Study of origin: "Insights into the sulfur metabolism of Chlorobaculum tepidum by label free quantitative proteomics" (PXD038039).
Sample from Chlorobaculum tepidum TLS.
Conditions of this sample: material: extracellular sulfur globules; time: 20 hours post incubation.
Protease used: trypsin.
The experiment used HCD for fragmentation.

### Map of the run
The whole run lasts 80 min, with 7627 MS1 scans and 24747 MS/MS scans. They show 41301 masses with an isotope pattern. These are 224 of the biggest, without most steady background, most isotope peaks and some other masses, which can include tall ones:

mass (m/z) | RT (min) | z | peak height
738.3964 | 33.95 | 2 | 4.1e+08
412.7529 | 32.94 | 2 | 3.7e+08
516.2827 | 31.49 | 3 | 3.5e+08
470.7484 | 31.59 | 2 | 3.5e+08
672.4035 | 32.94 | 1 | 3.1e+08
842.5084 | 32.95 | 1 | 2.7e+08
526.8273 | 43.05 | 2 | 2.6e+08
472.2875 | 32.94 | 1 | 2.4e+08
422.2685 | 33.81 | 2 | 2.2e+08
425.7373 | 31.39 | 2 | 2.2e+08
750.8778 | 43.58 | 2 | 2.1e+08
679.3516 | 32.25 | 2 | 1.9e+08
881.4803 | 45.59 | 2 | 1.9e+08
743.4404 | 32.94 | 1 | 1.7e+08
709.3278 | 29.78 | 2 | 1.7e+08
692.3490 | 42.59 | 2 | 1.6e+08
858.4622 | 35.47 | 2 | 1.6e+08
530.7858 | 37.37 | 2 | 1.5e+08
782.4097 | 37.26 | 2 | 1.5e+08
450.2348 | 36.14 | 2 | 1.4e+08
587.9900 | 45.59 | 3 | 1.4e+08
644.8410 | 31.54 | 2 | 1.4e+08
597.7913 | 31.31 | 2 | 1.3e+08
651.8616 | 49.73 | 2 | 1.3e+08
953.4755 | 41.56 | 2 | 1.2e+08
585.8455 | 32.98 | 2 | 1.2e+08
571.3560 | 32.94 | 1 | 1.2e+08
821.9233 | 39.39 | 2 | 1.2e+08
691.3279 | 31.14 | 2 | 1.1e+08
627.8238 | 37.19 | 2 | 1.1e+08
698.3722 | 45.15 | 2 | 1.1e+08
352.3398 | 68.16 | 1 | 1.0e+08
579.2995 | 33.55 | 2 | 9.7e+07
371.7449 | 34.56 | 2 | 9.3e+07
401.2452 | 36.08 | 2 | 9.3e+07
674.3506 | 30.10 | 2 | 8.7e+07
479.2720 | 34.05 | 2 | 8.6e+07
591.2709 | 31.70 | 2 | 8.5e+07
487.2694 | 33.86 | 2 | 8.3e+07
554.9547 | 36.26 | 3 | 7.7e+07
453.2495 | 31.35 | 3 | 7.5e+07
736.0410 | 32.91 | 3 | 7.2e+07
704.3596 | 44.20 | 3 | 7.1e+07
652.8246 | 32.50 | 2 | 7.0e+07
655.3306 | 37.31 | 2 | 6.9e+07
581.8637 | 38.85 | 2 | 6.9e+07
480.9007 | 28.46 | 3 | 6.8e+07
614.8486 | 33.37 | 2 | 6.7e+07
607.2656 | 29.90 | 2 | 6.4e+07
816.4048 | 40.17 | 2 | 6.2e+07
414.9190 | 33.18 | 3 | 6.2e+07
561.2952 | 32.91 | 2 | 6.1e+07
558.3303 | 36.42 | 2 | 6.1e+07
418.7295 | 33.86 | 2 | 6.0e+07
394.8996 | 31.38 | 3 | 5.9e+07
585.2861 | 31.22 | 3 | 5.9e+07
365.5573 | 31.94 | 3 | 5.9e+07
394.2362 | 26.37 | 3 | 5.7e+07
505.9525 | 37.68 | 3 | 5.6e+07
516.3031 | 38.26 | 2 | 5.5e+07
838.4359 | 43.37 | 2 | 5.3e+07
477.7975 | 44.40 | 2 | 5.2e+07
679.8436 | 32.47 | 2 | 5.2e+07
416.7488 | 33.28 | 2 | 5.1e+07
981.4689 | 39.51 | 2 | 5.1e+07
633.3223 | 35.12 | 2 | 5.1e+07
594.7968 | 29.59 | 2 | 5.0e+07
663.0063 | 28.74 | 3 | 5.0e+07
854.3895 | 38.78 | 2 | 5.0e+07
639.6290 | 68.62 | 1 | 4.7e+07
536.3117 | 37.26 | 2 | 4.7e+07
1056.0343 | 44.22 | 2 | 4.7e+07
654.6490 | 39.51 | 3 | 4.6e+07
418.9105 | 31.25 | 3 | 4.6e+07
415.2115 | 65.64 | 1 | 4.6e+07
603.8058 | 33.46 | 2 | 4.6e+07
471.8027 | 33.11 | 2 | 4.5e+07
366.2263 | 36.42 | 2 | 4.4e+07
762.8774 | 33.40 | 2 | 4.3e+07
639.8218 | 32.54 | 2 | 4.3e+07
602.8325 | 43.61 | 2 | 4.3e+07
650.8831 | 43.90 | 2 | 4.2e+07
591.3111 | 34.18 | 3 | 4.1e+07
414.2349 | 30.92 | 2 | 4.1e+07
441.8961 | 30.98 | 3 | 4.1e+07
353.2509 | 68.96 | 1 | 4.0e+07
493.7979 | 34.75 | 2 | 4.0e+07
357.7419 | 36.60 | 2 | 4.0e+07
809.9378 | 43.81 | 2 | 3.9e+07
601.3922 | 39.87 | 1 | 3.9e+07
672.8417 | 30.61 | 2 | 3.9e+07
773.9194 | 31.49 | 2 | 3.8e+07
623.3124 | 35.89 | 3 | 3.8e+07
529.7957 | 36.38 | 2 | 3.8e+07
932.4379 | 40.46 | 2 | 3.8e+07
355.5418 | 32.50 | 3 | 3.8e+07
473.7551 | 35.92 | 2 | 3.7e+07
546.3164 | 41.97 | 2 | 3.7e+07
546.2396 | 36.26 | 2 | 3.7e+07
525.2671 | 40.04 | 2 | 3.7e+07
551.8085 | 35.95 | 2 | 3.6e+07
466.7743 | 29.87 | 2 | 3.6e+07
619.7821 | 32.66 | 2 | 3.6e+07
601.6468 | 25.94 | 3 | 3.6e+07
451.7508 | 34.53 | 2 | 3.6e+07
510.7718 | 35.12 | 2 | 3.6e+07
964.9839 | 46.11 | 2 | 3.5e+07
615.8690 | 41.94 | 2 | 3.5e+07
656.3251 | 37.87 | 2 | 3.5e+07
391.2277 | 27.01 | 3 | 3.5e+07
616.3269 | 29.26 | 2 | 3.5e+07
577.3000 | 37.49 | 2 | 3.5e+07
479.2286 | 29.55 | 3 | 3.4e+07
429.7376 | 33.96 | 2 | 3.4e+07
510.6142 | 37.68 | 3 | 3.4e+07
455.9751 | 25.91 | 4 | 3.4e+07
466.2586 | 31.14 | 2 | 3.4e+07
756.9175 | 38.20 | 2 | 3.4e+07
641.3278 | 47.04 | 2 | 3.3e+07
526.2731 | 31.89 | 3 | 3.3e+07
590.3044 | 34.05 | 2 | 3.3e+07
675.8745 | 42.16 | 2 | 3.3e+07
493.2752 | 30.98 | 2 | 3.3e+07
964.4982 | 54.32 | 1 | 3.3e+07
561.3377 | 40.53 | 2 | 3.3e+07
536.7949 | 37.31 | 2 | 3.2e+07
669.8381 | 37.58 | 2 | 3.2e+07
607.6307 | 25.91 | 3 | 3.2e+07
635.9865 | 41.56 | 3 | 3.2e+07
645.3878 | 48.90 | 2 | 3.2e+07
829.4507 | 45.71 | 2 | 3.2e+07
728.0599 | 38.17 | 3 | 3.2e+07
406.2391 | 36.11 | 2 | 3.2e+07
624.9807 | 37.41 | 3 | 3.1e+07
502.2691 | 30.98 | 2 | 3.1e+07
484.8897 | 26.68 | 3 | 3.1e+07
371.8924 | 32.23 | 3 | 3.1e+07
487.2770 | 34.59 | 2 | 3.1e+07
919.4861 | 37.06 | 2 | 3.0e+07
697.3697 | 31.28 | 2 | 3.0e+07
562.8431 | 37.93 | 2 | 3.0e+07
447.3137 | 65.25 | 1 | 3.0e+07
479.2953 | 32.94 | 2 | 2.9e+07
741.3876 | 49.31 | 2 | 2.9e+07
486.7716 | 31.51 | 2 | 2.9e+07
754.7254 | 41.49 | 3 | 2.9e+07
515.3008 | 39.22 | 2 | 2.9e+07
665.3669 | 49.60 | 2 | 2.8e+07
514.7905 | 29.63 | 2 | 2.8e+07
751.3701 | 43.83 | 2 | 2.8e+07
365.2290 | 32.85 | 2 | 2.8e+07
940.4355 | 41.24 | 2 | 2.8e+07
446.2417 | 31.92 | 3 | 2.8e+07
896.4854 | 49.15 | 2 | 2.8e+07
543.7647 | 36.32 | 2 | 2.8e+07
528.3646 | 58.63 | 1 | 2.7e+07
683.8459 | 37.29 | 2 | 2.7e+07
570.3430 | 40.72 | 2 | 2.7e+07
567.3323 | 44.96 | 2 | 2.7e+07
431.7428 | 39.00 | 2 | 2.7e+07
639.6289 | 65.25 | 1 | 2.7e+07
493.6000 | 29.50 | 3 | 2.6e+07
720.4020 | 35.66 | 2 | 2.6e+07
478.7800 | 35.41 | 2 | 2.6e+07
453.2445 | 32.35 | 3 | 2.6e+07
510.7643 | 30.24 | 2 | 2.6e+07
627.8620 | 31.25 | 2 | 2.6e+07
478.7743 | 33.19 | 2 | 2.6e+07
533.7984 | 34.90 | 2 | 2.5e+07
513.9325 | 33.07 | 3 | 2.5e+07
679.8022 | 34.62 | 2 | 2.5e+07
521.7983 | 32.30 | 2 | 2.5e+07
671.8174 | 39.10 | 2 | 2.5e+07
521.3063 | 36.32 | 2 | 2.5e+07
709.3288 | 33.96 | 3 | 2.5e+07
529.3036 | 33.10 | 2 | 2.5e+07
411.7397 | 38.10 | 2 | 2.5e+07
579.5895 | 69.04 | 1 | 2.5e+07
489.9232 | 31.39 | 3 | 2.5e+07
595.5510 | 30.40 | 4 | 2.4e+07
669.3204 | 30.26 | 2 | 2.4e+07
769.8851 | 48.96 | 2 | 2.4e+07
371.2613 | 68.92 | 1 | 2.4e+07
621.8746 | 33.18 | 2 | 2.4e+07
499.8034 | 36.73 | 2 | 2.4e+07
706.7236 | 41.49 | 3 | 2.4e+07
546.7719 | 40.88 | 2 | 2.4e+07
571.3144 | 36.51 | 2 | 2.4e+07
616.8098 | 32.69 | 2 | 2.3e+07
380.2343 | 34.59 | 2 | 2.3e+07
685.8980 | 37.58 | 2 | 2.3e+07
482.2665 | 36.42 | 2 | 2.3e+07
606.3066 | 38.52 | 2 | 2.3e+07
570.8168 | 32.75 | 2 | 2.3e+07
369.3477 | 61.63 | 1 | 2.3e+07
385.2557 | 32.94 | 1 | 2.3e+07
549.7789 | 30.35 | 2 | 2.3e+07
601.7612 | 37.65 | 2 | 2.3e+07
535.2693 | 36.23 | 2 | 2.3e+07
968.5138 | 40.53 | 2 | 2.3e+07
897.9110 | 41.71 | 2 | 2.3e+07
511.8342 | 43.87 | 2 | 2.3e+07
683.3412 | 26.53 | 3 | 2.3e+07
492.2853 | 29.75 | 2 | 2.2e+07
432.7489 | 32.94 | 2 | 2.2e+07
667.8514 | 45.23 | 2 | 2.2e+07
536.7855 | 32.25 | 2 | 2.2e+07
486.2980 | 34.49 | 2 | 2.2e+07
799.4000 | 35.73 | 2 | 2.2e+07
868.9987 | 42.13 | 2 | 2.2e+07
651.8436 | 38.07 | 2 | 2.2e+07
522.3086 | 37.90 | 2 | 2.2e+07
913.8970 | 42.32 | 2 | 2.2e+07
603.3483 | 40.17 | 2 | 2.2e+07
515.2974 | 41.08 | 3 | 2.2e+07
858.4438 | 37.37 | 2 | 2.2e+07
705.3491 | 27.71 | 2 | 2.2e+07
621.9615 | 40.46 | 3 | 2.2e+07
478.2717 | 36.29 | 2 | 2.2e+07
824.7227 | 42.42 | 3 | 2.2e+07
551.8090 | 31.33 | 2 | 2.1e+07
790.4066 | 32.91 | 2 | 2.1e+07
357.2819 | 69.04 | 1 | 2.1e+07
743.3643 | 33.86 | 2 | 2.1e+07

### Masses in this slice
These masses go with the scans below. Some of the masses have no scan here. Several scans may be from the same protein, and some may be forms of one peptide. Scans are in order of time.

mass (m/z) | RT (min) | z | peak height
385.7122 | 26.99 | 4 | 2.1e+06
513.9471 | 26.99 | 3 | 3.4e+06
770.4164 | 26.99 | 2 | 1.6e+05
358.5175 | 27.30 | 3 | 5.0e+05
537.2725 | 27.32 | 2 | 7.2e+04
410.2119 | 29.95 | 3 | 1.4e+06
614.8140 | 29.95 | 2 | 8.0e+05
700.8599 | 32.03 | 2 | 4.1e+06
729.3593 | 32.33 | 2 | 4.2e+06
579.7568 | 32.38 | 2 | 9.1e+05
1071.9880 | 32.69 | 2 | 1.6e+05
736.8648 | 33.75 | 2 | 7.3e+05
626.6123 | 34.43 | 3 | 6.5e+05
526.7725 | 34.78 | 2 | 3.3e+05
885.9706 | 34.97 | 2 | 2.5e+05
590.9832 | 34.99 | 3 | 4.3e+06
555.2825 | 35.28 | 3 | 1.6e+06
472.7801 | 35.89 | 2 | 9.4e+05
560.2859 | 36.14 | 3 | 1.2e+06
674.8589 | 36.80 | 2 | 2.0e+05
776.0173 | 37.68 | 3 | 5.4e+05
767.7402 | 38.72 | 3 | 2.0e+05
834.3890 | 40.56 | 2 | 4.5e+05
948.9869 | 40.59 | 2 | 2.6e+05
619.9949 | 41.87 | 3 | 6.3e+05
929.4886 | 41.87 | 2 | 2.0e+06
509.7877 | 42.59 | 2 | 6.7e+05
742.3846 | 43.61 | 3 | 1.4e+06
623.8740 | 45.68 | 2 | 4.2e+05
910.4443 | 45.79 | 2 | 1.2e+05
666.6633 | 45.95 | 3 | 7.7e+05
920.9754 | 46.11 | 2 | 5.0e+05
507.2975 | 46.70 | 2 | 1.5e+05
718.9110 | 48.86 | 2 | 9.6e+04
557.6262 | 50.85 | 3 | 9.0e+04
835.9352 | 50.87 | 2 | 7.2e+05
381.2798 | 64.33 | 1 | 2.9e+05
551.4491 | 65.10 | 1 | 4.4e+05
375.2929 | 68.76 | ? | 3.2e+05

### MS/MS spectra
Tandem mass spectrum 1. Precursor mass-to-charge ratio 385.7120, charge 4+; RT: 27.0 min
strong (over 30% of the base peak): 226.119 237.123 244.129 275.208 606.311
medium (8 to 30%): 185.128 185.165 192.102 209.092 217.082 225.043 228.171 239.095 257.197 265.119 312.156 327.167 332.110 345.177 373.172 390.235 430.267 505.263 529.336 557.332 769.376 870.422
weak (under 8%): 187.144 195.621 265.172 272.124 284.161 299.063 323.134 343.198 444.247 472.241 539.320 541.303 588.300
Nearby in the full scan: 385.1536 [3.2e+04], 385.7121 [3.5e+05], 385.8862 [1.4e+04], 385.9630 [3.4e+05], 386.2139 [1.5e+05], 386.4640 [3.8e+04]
Assignment: IVKDTITYTDDKK
Estimated probability: 99%
Close rivals: n/a
Ion assignments: 237.12 (TY-28 internal); 606.31 (y5); 275.21 (y2); 244.13 (y4-18^2); 185.17 (a2); 390.24 (y3); 769.38 (y6); 505.26 (y4); 345.18 (KDT internal); 529.34 (a5); 870.42 (y7); 332.11 (TDD internal); 557.33 (b5); 265.12 (TY internal); 257.20 (y2-18); 327.17 (KDT-18 internal); 228.17 (VK internal); 217.08 (DT internal); 444.25 (VKDT internal); 588.30 (y5-18); 195.62 (y3^2); 343.20 (VKD internal); 539.32 (b5-18)

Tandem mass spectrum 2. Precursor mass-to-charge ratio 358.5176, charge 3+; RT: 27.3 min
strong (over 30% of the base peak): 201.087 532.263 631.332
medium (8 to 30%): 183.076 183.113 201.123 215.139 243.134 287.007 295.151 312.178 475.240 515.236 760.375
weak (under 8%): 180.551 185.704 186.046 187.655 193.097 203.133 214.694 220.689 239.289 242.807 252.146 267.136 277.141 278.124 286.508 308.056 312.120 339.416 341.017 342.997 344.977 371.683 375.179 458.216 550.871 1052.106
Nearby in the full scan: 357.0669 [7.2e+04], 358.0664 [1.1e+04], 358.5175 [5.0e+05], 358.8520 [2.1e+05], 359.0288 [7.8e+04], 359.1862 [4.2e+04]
Assignment: LEAEVGYHR
Estimated probability: 99%
Close rivals: n/a
Ion assignments: 532.26 (y4); 631.33 (y5); 201.09 (EA internal); 312.18 (y2); 215.14 (a2); 760.38 (y6); 295.15 (y2-17); 183.08 (EA-18 internal); 475.24 (y3); 243.13 (b2); 515.24 (y4-17); 371.68 (y6-18^2); 458.22 (y3-17)

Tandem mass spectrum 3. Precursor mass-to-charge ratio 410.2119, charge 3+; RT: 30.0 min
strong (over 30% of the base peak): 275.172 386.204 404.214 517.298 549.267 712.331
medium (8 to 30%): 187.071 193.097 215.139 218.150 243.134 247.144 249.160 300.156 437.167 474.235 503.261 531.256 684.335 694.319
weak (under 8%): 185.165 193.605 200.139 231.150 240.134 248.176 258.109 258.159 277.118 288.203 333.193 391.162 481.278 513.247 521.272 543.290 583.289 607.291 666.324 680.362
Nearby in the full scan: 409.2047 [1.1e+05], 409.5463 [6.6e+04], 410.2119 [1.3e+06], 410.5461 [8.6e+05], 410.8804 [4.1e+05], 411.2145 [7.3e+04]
Assignment: KFESGYIEGAK
Estimated probability: 99%
Close rivals: n/a
Ion assignments: 404.21 (y4); 275.17 (y3); 386.20 (y4-18); 517.30 (y5); 549.27 (b5); 712.33 (b6); 218.15 (y2); 684.34 (a6); 300.16 (IEG internal); 531.26 (b5-18); 187.07 (EG internal); 243.13 (IE internal); 694.32 (b6-18); 215.14 (IE-28 internal); 437.17 (ESGY internal); 474.24 (b4-18); 277.12 (FE internal); 200.14 (y2-18); 680.36 (y6); 248.18 (a2); 521.27 (a5); 258.16 (b2-18); 193.61 (y4-18^2); 258.11 (EGA internal)

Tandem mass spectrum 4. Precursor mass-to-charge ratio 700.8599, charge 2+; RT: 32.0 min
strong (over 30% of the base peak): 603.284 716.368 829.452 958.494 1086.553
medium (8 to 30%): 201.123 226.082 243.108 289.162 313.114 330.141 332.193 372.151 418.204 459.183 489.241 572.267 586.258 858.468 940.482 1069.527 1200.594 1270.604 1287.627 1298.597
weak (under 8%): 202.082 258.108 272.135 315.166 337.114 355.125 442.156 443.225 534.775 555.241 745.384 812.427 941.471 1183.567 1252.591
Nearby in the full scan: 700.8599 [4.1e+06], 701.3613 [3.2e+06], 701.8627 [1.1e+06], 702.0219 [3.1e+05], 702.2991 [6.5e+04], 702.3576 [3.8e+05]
Assignment: ISNQELLNAENR
Estimated probability: 99%
Close rivals: n/a
Ion assignments: 829.45 (y7); 716.37 (y6); 958.49 (y8); 603.28 (y5); 1086.55 (y9); 489.24 (y4); 1287.63 (y11); 289.16 (y2); 243.11 (NQ internal); 1069.53 (y9-17); 1200.59 (y10); 372.15 (NQE internal); 418.20 (y3); 201.12 (b2); 572.27 (b5); 586.26 (y5-17); 940.48 (y8-18); 330.14 (SNQ internal); 459.18 (SNQE internal); 1270.60 (y11-17); 534.78 (y9-18^2); 272.14 (y2-17); 258.11 (QE internal); 555.24 (b5-17); 202.08 (SN internal); 941.47 (y8-17); 315.17 (b3); 812.43 (y7-17); 1183.57 (y10-17); 443.23 (b4)

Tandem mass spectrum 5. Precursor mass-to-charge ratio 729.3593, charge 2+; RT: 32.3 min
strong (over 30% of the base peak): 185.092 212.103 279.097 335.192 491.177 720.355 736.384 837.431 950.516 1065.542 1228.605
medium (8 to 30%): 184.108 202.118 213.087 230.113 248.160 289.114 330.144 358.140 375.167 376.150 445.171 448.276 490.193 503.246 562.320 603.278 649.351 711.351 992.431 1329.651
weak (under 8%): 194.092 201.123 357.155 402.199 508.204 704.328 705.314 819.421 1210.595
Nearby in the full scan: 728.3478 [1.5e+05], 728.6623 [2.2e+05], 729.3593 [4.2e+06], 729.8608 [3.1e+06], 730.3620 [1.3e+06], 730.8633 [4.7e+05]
Assignment: QTYDLTSSNLSTK
Estimated probability: 99%
Close rivals: n/a
Ion assignments: 837.43 (y8); 736.38 (y7); 720.36 (p-18^2); 1228.61 (y11); 1065.54 (y10); 950.52 (y9); 491.18 (b4-17); 335.19 (y3); 212.10 (b2-18); 279.10 (YD internal); 490.19 (b4-18); 649.35 (y6); 202.12 (a2); 248.16 (y2); 448.28 (y4); 992.43 (b9-18); 230.11 (b2); 376.15 (b3-17); 562.32 (y5); 1329.65 (y12); 603.28 (b5-18); 375.17 (b3-18); 213.09 (b2-17); 289.11 (SSN internal); 704.33 (b6-18); 819.42 (y8-18); 705.31 (b6-17); 1210.60 (y11-18); 201.12 (LS internal); 402.20 (SSNL internal); 508.20 (b4)

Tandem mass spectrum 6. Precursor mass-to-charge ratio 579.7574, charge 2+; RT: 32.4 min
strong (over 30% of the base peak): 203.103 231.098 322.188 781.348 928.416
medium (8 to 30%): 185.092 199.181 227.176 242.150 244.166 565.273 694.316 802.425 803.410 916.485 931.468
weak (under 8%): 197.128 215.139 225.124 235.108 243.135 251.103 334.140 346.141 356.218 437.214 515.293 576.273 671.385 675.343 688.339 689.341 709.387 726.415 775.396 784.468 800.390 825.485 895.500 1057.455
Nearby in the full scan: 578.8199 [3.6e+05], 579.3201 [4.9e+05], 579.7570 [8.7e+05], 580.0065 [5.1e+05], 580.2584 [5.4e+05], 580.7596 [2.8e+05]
Assignment: TEFSEQDFR
Estimated probability: 99%
Close rivals: n/a
Ion assignments: 928.42 (y7); 203.10 (a2); 781.35 (y6); 231.10 (b2); 322.19 (y2); 694.32 (y5); 565.27 (y4); 235.11 (FS internal); 437.21 (y3); 1057.46 (y8)
Probable co-eluting peptide: LQLQVGSEQR, charge 2, m/z 579.32; its peaks: 242.15 (b2); 576.27 (y5); 675.34 (y6); 726.42 (b7); 916.49 (y8)

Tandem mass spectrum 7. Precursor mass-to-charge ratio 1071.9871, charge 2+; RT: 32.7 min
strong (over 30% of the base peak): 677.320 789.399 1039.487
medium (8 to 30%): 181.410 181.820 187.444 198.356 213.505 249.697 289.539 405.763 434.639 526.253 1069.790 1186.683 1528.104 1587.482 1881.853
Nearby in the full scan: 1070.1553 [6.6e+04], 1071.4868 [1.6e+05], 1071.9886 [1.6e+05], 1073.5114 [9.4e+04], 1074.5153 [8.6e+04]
Assignment: not identified

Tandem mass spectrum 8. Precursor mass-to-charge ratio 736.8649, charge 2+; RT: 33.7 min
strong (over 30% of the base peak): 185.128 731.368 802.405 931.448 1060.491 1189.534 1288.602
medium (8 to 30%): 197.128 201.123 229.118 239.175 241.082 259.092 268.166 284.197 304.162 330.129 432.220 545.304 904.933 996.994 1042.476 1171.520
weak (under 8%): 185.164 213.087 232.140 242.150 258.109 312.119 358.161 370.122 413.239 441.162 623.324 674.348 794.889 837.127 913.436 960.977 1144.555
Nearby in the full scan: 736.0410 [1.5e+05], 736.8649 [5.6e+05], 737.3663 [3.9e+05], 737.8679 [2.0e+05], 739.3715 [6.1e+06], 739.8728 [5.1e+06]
Assignment: ALVEEEAGELQER
Estimated probability: 99%
Close rivals: n/a
Ion assignments: 1189.53 (y10); 731.37 (y6); 802.41 (y7); 1060.49 (y9); 185.13 (b2); 931.45 (y8); 1288.60 (y11); 545.30 (y4); 229.12 (VE internal); 284.20 (b3); 1171.52 (y10-18); 201.12 (VE-28 internal); 1042.48 (y9-18); 304.16 (y2); 432.22 (y3); 241.08 (EE-18 internal); 259.09 (EE internal); 330.13 (EEA internal); 913.44 (y8-18); 258.11 (QE internal); 674.35 (y5); 358.16 (VEE internal); 242.15 (LQ internal); 312.12 (EEA-18 internal); 413.24 (b4)

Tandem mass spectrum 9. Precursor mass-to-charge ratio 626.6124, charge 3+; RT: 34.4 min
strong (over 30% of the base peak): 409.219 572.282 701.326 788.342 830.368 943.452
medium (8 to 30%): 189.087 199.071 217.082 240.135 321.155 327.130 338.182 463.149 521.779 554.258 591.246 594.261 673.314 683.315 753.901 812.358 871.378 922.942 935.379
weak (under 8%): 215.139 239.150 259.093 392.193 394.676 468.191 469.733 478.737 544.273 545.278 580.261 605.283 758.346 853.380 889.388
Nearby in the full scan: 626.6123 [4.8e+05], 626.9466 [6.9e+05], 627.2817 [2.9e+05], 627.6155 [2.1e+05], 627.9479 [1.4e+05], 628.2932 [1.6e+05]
Assignment: DTQKAEDM[Oxidation]LEEYAYR
Estimated probability: 99%
Close rivals: n/a
Ion assignments: 701.33 (y5); 830.37 (y6); 572.28 (y4); 788.34 (b7); 409.22 (y3); 943.45 (y7); 935.38 (b8); 189.09 (a2); 812.36 (y6-18); 338.18 (y2); 871.38 (b8-64); 217.08 (b2); 199.07 (b2-18); 683.32 (y5-18); 321.16 (y2-17); 673.31 (b6); 327.13 (b3-18); 594.26 (y9-18^2); 463.15 (AEDM[Oxidation] internal); 468.19 (b8^2); 392.19 (y3-17); 259.09 (EE internal); 394.68 (b7^2); 605.28 (p-64^3); 544.27 (b5); 758.35 (y12-18^2)

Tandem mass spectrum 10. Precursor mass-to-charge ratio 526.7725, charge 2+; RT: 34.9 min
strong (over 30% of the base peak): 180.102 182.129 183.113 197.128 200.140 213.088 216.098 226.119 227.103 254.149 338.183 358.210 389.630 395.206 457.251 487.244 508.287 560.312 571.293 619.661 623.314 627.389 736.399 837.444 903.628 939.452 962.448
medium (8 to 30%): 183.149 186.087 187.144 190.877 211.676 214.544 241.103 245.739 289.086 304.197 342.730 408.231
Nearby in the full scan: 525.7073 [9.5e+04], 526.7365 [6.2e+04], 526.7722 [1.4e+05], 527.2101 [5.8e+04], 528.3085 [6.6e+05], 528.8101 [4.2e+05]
Assignment: NTTLDLGYR
Estimated probability: 99%
Close rivals: n/a
Ion assignments: 338.18 (y2); 837.44 (y7); 736.40 (y6); 623.31 (y5); 508.29 (y4); 216.10 (b2); 395.21 (y3)

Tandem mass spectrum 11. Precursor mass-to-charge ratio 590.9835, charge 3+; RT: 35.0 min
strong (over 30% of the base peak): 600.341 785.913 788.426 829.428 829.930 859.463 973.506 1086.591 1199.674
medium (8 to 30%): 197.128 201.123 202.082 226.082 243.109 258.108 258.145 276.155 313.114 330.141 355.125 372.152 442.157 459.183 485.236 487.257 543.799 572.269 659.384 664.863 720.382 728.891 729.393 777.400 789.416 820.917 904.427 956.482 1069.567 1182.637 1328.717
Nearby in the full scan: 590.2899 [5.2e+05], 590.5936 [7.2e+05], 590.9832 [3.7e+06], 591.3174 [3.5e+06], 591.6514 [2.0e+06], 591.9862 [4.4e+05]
Compared with scan 4, this peptide measures about 370.22 Da heavier. Recurring here: scan 4's b2 and b5. Moved by the same mass: scan 4's y2 to 659.38 (y5 here), y3 to 788.43 (y6 here), y4 to 859.46 (y7 here), y5 to 973.51 (y8 here), y6 to 1086.59 (y9 here).
Assignment: ISNQELLNAENRIEK
Estimated probability: 99%
Close rivals: n/a
Ion assignments: 973.51 (y8); 829.93 (y14^2 M+1); 829.43 (y14^2); 1086.59 (y9); 859.46 (y7); 1199.67 (y10); 785.91 (y13^2); 600.34 (y10^2); 788.43 (y6); 543.80 (y9^2); 820.92 (y14-17^2); 201.12 (b2); 243.11 (NQ internal); 459.18 (SNQE internal); 1328.72 (y11); 659.38 (y5); 664.86 (y11^2); 372.15 (NQE internal); 956.48 (y8-17); 720.38 (y12-17^2); 487.26 (y8^2); 729.39 (y12^2 M+1); 202.08 (SN internal); 728.89 (y12^2); 572.27 (b5); 258.11 (QE internal); 1069.57 (y9-17); 330.14 (SNQ internal); 258.15 (y2-18); 276.16 (y2); 485.24 (NQEL internal); 1182.64 (y10-17); 777.40 (y13-17^2)

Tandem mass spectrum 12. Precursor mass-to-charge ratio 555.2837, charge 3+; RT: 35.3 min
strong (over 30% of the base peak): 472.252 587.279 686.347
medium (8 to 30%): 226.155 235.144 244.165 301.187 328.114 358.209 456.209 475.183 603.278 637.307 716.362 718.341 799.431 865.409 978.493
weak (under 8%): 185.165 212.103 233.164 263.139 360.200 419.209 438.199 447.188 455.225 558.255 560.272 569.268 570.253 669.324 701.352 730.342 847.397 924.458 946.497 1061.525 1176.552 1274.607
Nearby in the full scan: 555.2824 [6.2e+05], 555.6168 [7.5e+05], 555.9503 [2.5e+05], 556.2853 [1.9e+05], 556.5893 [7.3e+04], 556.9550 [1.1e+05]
Assignment: YVKPN[Deamidated]DFLVDNGGPK
Estimated probability: 98%
Close rivals: n/a
Ion assignments: 686.35 (y7); 587.28 (y6); 472.25 (y5); 865.41 (b7); 235.14 (a2); 244.17 (y2); 799.43 (y8); 718.34 (b6); 328.11 (PN[Deamidated]D internal); 475.18 (PN[Deamidated]DF internal); 226.16 (y2-18); 358.21 (y4); 301.19 (y3); 978.49 (b8); 456.21 (KPN[Deamidated]D internal); 637.31 (y12^2); 263.14 (b2); 570.25 (y6-17); 455.23 (y5-17); 1176.55 (y11); 1061.53 (y10); 701.35 (y13^2); 847.40 (b7-18); 669.32 (y7-17); 946.50 (y9); 569.27 (y6-18); 212.10 (GGP internal)

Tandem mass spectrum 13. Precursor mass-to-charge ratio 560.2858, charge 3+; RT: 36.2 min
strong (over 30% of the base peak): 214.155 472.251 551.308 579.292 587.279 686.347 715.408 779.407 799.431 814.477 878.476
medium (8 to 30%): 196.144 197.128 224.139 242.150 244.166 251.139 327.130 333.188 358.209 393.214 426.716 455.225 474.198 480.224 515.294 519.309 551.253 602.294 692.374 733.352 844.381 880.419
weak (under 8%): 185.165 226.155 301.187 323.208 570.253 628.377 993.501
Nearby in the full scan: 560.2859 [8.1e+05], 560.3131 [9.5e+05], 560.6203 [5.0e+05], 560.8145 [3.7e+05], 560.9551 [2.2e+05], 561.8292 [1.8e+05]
Relative to scan 12, this peptide measures about 15.01 Da heavier. Recurring here: scan 12's y2, y3, y4, y5, y6, y7 and y8. Shifted by that mass: scan 12's b6 to 733.35, b7 to 880.42, b8 to 993.50.
Assignment: YVKP[Oxidation]NDFLVDNGGPK
Estimated probability: 65%
Close rivals: n/a
Ion assignments: 686.35 (y7); 587.28 (y6); 799.43 (y8); 472.25 (y5); 733.35 (b6); 244.17 (y2); 880.42 (b7); 358.21 (y4); 455.23 (y5-17); 301.19 (y3); 993.50 (b8); 226.16 (y2-18); 570.25 (y6-17)

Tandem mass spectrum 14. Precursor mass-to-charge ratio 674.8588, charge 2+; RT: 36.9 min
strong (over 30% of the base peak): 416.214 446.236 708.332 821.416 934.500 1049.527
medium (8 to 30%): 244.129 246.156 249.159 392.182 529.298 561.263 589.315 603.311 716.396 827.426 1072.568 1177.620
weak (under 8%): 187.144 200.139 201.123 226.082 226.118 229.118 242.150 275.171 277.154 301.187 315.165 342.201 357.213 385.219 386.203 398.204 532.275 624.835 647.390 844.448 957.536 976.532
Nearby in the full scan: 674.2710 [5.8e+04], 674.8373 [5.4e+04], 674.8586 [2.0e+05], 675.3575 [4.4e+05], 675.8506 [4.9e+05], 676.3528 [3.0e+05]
Assignment: LYDLQIAEQQK
Estimated probability: 99%
Close rivals: n/a
Ion assignments: 249.16 (a2); 392.18 (b3); 1072.57 (y9); 603.31 (y5); 827.43 (y7-17); 716.40 (y6); 532.28 (y4); 277.15 (b2); 957.54 (y8); 386.20 (y3-17); 385.22 (y3-18); 844.45 (y7); 275.17 (y2)

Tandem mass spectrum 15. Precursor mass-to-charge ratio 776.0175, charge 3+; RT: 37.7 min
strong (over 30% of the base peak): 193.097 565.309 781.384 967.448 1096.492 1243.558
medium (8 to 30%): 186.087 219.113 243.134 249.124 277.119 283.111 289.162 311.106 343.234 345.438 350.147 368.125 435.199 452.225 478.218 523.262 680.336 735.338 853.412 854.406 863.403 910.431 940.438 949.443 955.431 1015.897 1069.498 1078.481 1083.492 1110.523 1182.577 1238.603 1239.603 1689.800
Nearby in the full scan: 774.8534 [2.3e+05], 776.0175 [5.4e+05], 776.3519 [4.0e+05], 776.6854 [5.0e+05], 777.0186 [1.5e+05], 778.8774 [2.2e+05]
Assignment: GYPDHSLGQQFEGETDLYGGR
Estimated probability: 99%
Close rivals: n/a
Ion assignments: 967.45 (y9); 565.31 (y5); 193.10 (a2); 781.38 (y7); 1096.49 (y10); 1243.56 (y11); 289.16 (y3); 452.23 (y4); 1078.48 (y10-18); 1083.49 (b10); 955.43 (b9); 680.34 (y6); 186.09 (GQ internal); 249.12 (FE-28 internal); 277.12 (FE internal); 350.15 (PDH internal); 910.43 (y8); 478.22 (b9^2); 949.44 (y9-18); 435.20 (y4-17)

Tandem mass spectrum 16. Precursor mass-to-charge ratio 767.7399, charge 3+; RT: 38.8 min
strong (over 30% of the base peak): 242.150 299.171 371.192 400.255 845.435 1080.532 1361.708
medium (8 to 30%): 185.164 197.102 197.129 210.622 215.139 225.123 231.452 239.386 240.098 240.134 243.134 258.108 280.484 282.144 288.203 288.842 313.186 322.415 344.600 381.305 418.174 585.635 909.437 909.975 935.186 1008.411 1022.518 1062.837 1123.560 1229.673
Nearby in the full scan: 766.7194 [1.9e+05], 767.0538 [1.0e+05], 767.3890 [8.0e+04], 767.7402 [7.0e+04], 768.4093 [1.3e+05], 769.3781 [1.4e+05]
Assignment: unassigned

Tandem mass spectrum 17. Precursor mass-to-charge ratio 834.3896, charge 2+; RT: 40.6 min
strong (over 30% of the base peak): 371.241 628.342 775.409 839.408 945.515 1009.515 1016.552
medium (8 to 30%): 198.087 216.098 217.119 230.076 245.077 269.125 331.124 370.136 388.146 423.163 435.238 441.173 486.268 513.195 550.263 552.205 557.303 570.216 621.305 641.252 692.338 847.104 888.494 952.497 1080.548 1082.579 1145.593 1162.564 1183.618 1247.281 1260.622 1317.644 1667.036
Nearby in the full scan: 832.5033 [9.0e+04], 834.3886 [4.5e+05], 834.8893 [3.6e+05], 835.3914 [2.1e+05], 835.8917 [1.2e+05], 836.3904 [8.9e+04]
Assignment: AGTGGDEAGLFAADLM[Oxidation]R
Estimated probability: 99%
Close rivals: n/a
Ion assignments: 945.52 (y9-64); 775.41 (y7-64); 1016.55 (y10-64); 839.41 (y7); 628.34 (y6-64); 371.24 (y3-64); 1009.52 (y9); 435.24 (y3); 1145.59 (y11-64); 692.34 (y6); 888.49 (y8-64); 1080.55 (y10); 486.27 (y4-64); 230.08 (GGD internal); 441.17 (b6-18); 331.12 (TGGD internal); 570.22 (b7-18); 269.13 (b4-18); 557.30 (y5-64); 621.31 (y5); 641.25 (b8-18); 1260.62 (y12-64); 550.26 (y4); 952.50 (y8); 1317.64 (y13-64); 198.09 (GTG-18 internal); 216.10 (GTG internal)

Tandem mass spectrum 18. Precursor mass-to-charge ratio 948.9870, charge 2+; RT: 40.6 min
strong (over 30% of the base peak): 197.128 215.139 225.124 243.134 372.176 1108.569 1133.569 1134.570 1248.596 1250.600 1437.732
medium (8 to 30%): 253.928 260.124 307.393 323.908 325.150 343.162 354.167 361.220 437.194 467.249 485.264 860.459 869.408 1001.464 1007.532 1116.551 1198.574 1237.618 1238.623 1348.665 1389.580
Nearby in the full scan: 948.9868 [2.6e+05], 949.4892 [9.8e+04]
Assignment: SATTVSLETFNGSQIVSR
Estimated probability: 90%
Close rivals: n/a
Ion assignments: 1437.73 (y13); 1108.57 (y10); 1238.62 (y11 M+1); 1237.62 (y11); 1007.53 (y9); 343.16 (b4-18); 860.46 (y8); 361.22 (y3); 260.12 (b3)

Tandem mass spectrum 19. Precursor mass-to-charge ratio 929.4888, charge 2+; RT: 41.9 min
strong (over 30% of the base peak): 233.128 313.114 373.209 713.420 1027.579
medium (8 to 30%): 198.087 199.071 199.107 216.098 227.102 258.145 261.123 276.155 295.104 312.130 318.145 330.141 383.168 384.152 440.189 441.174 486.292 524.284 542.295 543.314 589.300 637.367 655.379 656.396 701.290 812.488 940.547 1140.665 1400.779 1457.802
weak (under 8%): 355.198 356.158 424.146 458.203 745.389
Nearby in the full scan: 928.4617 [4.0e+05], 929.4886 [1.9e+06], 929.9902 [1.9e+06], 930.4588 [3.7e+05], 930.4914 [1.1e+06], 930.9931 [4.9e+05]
Assignment: QSNAGPYISGAVGLGLPEK
Estimated probability: 99%
Close rivals: n/a
Ion assignments: 373.21 (y3); 1027.58 (y11); 313.11 (b3-17); 233.13 (PY-28 internal); 713.42 (y7); 384.15 (b4-17); 1400.78 (y14); 216.10 (b2); 227.10 (PE internal); 543.31 (y5); 1457.80 (y15); 441.17 (b5-17); 940.55 (y10); 1140.67 (y12); 312.13 (b3-18); 330.14 (b3); 261.12 (PY internal); 812.49 (y8); 318.15 (GPY internal); 276.16 (y2); 486.29 (y4); 440.19 (b5-18); 198.09 (b2-18); 383.17 (b4-18); 199.11 (PE-28 internal); 199.07 (b2-17); 258.15 (y2-18); 701.29 (b7-17); 589.30 (PYISGA internal); 656.40 (y6); 458.20 (b5); 355.20 (y3-18)

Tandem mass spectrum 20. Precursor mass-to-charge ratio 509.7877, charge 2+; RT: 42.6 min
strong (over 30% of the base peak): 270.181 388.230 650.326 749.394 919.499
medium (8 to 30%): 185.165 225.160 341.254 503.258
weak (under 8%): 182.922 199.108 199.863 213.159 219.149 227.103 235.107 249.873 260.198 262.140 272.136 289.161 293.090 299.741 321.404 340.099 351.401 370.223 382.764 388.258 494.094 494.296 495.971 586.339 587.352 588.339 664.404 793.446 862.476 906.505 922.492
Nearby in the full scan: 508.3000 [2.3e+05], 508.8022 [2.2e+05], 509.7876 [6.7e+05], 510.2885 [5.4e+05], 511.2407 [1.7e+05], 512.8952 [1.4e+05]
Assignment: VGLVFDVGGR
Estimated probability: 99%
Close rivals: n/a
Ion assignments: 650.33 (y6); 749.39 (y7); 388.23 (y4); 270.18 (b3); 919.50 (y9); 503.26 (y5); 185.17 (LV-28 internal); 213.16 (LV internal); 289.16 (y3); 862.48 (y8); 272.14 (y3-17)

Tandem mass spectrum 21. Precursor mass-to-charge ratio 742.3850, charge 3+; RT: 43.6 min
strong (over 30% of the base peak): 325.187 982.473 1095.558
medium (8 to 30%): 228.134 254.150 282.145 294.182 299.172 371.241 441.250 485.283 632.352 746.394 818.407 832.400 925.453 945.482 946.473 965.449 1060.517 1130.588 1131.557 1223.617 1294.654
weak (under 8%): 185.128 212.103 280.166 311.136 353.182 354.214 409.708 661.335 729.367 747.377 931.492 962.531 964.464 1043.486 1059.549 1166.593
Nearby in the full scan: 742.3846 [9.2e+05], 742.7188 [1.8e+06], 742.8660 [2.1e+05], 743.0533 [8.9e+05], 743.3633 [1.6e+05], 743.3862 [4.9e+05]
Assignment: not identified

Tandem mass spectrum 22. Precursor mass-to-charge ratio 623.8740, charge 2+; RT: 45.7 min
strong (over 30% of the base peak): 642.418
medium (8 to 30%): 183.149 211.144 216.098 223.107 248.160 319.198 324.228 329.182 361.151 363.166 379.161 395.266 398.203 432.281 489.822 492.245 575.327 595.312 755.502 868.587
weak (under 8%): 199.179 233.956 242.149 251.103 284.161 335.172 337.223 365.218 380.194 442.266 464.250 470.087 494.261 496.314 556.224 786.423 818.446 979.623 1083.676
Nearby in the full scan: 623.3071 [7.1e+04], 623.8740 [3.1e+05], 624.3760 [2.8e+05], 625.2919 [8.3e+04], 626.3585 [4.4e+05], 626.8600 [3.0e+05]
Assignment: YSQLIPILATK
Estimated probability: 99%
Close rivals: n/a
Ion assignments: 642.42 (y6); 755.50 (y7); 868.59 (y8); 361.15 (b3-18); 324.23 (LIP internal); 379.16 (b3); 329.18 (SQL internal); 319.20 (y3); 432.28 (y4); 223.11 (a2); 216.10 (SQ internal); 489.82 (y9-18^2); 395.27 (PILA internal); 183.15 (IP-28 internal); 492.25 (b4); 248.16 (y2); 211.14 (IP internal); 1083.68 (y10); 496.31 (PILAT internal); 464.25 (a4); 242.15 (QL internal); 251.10 (b2); 442.27 (SQLI internal); 979.62 (y9-17)

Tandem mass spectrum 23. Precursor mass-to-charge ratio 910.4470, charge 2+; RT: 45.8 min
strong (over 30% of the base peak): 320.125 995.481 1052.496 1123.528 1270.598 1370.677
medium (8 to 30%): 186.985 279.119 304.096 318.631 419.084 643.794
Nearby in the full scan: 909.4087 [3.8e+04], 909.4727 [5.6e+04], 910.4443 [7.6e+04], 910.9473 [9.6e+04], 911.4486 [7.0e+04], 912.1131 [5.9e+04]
Assignment: YSSLVFAGSDALAEYAR
Estimated probability: 90%
Close rivals: n/a
Ion assignments: 1270.60 (y12); 320.13 (b3-18); 1123.53 (y11); 1052.50 (y10); 995.48 (y9)

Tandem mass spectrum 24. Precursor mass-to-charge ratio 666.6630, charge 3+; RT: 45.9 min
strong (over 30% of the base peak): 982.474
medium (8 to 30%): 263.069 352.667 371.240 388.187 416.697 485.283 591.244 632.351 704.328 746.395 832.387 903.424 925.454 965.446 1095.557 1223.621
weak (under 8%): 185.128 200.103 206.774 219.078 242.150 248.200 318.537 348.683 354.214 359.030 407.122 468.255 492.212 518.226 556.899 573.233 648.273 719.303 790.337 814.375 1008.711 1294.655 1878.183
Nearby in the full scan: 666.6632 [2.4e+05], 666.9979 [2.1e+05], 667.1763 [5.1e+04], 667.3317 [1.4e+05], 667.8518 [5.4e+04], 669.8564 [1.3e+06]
Assignment: unknown

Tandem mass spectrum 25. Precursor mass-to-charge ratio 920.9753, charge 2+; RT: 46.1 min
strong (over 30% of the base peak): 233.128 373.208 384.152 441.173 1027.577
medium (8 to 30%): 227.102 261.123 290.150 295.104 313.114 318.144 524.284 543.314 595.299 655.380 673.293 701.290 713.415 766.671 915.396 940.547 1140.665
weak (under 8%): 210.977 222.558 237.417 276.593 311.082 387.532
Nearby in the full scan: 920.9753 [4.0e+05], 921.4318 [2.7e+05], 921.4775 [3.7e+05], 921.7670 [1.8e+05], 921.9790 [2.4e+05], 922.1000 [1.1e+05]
Compared with scan 19, this peptide measures about 17.03 Da lighter. Shared peaks include that scan's y3, y5, y7, y10, y11 and y12. Moved by the same mass: that scan's b3 to 313.11, b5 to 441.17.
Assignment: [Gln->pyro-Glu]-QSNAGPYISGAVGLGLPEK
Estimated probability: 99%
Close rivals: n/a
Ion assignments: 373.21 (y3); 1027.58 (y11); 441.17 (b5); 233.13 (PY-28 internal); 384.15 (b4); 313.11 (b3); 1140.67 (y12); 261.12 (PY internal); 543.31 (y5); 940.55 (y10); 227.10 (PE internal); 673.29 (a7); 295.10 (b3-18); 713.42 (y7); 701.29 (b7); 318.14 (GPY internal)

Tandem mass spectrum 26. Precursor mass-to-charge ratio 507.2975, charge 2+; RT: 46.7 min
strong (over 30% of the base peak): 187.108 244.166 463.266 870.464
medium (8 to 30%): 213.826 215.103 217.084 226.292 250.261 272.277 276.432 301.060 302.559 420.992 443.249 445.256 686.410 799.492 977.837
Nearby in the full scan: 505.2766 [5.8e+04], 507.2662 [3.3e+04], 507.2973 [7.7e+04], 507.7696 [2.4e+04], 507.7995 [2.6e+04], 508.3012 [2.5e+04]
Assignment: DVLESLIPK
Estimated probability: 90%
Close rivals: n/a
Ion assignments: 187.11 (a2); 244.17 (y2); 686.41 (y6); 443.25 (LESL internal); 215.10 (b2); 799.49 (y7); 217.08 (ES internal)

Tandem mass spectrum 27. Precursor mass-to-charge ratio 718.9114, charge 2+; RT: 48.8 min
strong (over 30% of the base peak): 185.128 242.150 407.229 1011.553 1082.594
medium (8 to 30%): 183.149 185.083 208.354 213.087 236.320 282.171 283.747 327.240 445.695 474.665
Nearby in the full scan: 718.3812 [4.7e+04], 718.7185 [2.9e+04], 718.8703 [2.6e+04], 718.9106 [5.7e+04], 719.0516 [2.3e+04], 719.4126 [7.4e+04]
Assignment: ALGIAGFSVTIPYK
Estimated probability: 90%
Close rivals: n/a
Ion assignments: 407.23 (y3); 242.15 (b3); 1082.59 (y10); 185.13 (b2); 1011.55 (y9)

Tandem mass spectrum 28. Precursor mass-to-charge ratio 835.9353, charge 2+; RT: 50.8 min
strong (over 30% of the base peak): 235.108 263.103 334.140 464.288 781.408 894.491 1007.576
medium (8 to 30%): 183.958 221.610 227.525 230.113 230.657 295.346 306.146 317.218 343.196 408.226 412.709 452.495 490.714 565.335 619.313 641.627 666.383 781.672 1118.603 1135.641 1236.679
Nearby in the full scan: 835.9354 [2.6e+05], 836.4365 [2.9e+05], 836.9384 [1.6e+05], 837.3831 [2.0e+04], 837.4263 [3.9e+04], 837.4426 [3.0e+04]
Assignment: DFATTQILDTTFGIK
Estimated probability: 99%
Close rivals: n/a
Ion assignments: 235.11 (a2); 263.10 (b2); 894.49 (y8); 1007.58 (y9); 464.29 (y4); 781.41 (y7); 334.14 (b3); 666.38 (y6); 317.22 (y3); 1135.64 (y10); 1236.68 (y11); 1118.60 (y10-17); 230.11 (TQ internal); 565.34 (y5); 306.15 (a3); 343.20 (TQI internal)

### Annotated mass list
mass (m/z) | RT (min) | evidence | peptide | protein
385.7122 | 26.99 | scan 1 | IVKDTITYTDDKK | Outer membrane protein assembly factor BamA (Q8KFQ6)
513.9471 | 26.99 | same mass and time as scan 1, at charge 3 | IVKDTITYTDDKK | Outer membrane protein assembly factor BamA (Q8KFQ6)
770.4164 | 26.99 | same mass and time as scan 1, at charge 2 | IVKDTITYTDDKK | Outer membrane protein assembly factor BamA (Q8KFQ6)
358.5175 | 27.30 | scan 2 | LEAEVGYHR | Hemagglutinin-related protein (Q8KGA0)
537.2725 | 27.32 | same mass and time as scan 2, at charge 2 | LEAEVGYHR | Hemagglutinin-related protein (Q8KGA0)
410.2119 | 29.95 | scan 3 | KFESGYIEGAK | bmpA
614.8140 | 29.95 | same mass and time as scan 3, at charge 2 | KFESGYIEGAK | bmpA
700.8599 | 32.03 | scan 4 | ISNQELLNAENR | Outer membrane protein assembly factor BamA (Q8KFQ6)
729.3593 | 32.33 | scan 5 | QTYDLTSSNLSTK | Outer membrane protein assembly factor BamA (Q8KFQ6)
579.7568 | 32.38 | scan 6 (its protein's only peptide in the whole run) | TEFSEQDFR | Glutamate--cysteine ligase (Q8KBB3) (rests on one peptide)
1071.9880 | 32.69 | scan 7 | unassigned | -
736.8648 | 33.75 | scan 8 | ALVEEEAGELQER | prfA
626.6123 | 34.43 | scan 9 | DTQKAEDM[Oxidation]LEEYAYR | aroE
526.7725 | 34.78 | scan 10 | NTTLDLGYR | Hemagglutinin-related protein (Q8KGA0)
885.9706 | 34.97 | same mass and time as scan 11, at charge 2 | ISNQELLNAENRIEK | Outer membrane protein assembly factor BamA (Q8KFQ6)
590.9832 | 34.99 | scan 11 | ISNQELLNAENRIEK | Outer membrane protein assembly factor BamA (Q8KFQ6)
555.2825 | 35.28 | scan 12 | YVKPN[Deamidated]DFLVDNGGPK | Hemagglutinin-related protein (Q8KGA0)
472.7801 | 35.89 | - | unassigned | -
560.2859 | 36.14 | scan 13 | YVKP[Oxidation]NDFLVDNGGPK (uncertain) | Hemagglutinin-related protein (Q8KGA0), if the peptide is right
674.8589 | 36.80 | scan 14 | LYDLQIAEQQK | prfA
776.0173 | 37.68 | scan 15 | GYPDHSLGQQFEGETDLYGGR | Outer membrane protein assembly factor BamA (Q8KFQ6)
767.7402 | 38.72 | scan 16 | unassigned | -
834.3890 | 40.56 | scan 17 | AGTGGDEAGLFAADLM[Oxidation]R | prfA
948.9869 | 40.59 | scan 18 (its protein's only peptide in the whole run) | SATTVSLETFNGSQIVSR | Membrane protein, putative (Q8KC76) (rests on one peptide)
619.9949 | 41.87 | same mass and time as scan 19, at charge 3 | QSNAGPYISGAVGLGLPEK | Hemagglutinin-related protein (Q8KGA0)
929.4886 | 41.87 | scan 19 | QSNAGPYISGAVGLGLPEK | Hemagglutinin-related protein (Q8KGA0)
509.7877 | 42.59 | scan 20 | VGLVFDVGGR | bmpA
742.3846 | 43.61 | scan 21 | unassigned | -
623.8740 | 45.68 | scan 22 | YSQLIPILATK | bchR
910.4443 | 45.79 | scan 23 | YSSLVFAGSDALAEYAR | Glycosyl transferase (Q8KFV2)
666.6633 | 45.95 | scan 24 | unassigned | -
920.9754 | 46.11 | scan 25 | [Gln->pyro-Glu]-QSNAGPYISGAVGLGLPEK | Hemagglutinin-related protein (Q8KGA0)
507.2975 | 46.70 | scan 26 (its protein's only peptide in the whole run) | DVLESLIPK | Uncharacterized protein (Q8KG82) (rests on one peptide)
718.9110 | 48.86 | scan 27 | ALGIAGFSVTIPYK | aroE
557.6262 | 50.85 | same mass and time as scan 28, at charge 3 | DFATTQILDTTFGIK | Outer membrane protein assembly factor BamA (Q8KFQ6)
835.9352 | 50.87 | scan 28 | DFATTQILDTTFGIK | Outer membrane protein assembly factor BamA (Q8KFQ6)
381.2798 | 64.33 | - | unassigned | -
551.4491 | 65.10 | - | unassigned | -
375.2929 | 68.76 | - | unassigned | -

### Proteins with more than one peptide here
- Scans 1, 4, 5, 11, 15 and 28: 6 peptides of Outer membrane protein assembly factor BamA (CT0266, Q8KFQ6). These scans cover residues 162-176, 278-290, 317-331, 556-568 and 721-741 of its 836 residues.
- Scans 2, 10, 12, 19 and 25: 4 peptides of Hemagglutinin-related protein (CT0068, Q8KGA0). These scans cover residues 40-58, 90-98 and 170-193 of its 209 residues. Scan 13 may belong here too.
- Scans 3 and 20: 2 peptides of Basic membrane protein A (bmpA, Q8KDL1). These scans cover residues 43-52 and 184-194 of its 347 residues.
- Scans 8, 14 and 17: 3 peptides of Peptide chain release factor 1 (prfA, Q8KG45). These scans cover residues 75-87, 116-132 and 277-287 of its 357 residues.
- Scans 9 and 27: 2 peptides of Shikimate dehydrogenase (NADP(+)) (aroE, Q8KBH8). These scans cover residues 59-72 and 159-173 of its 295 residues.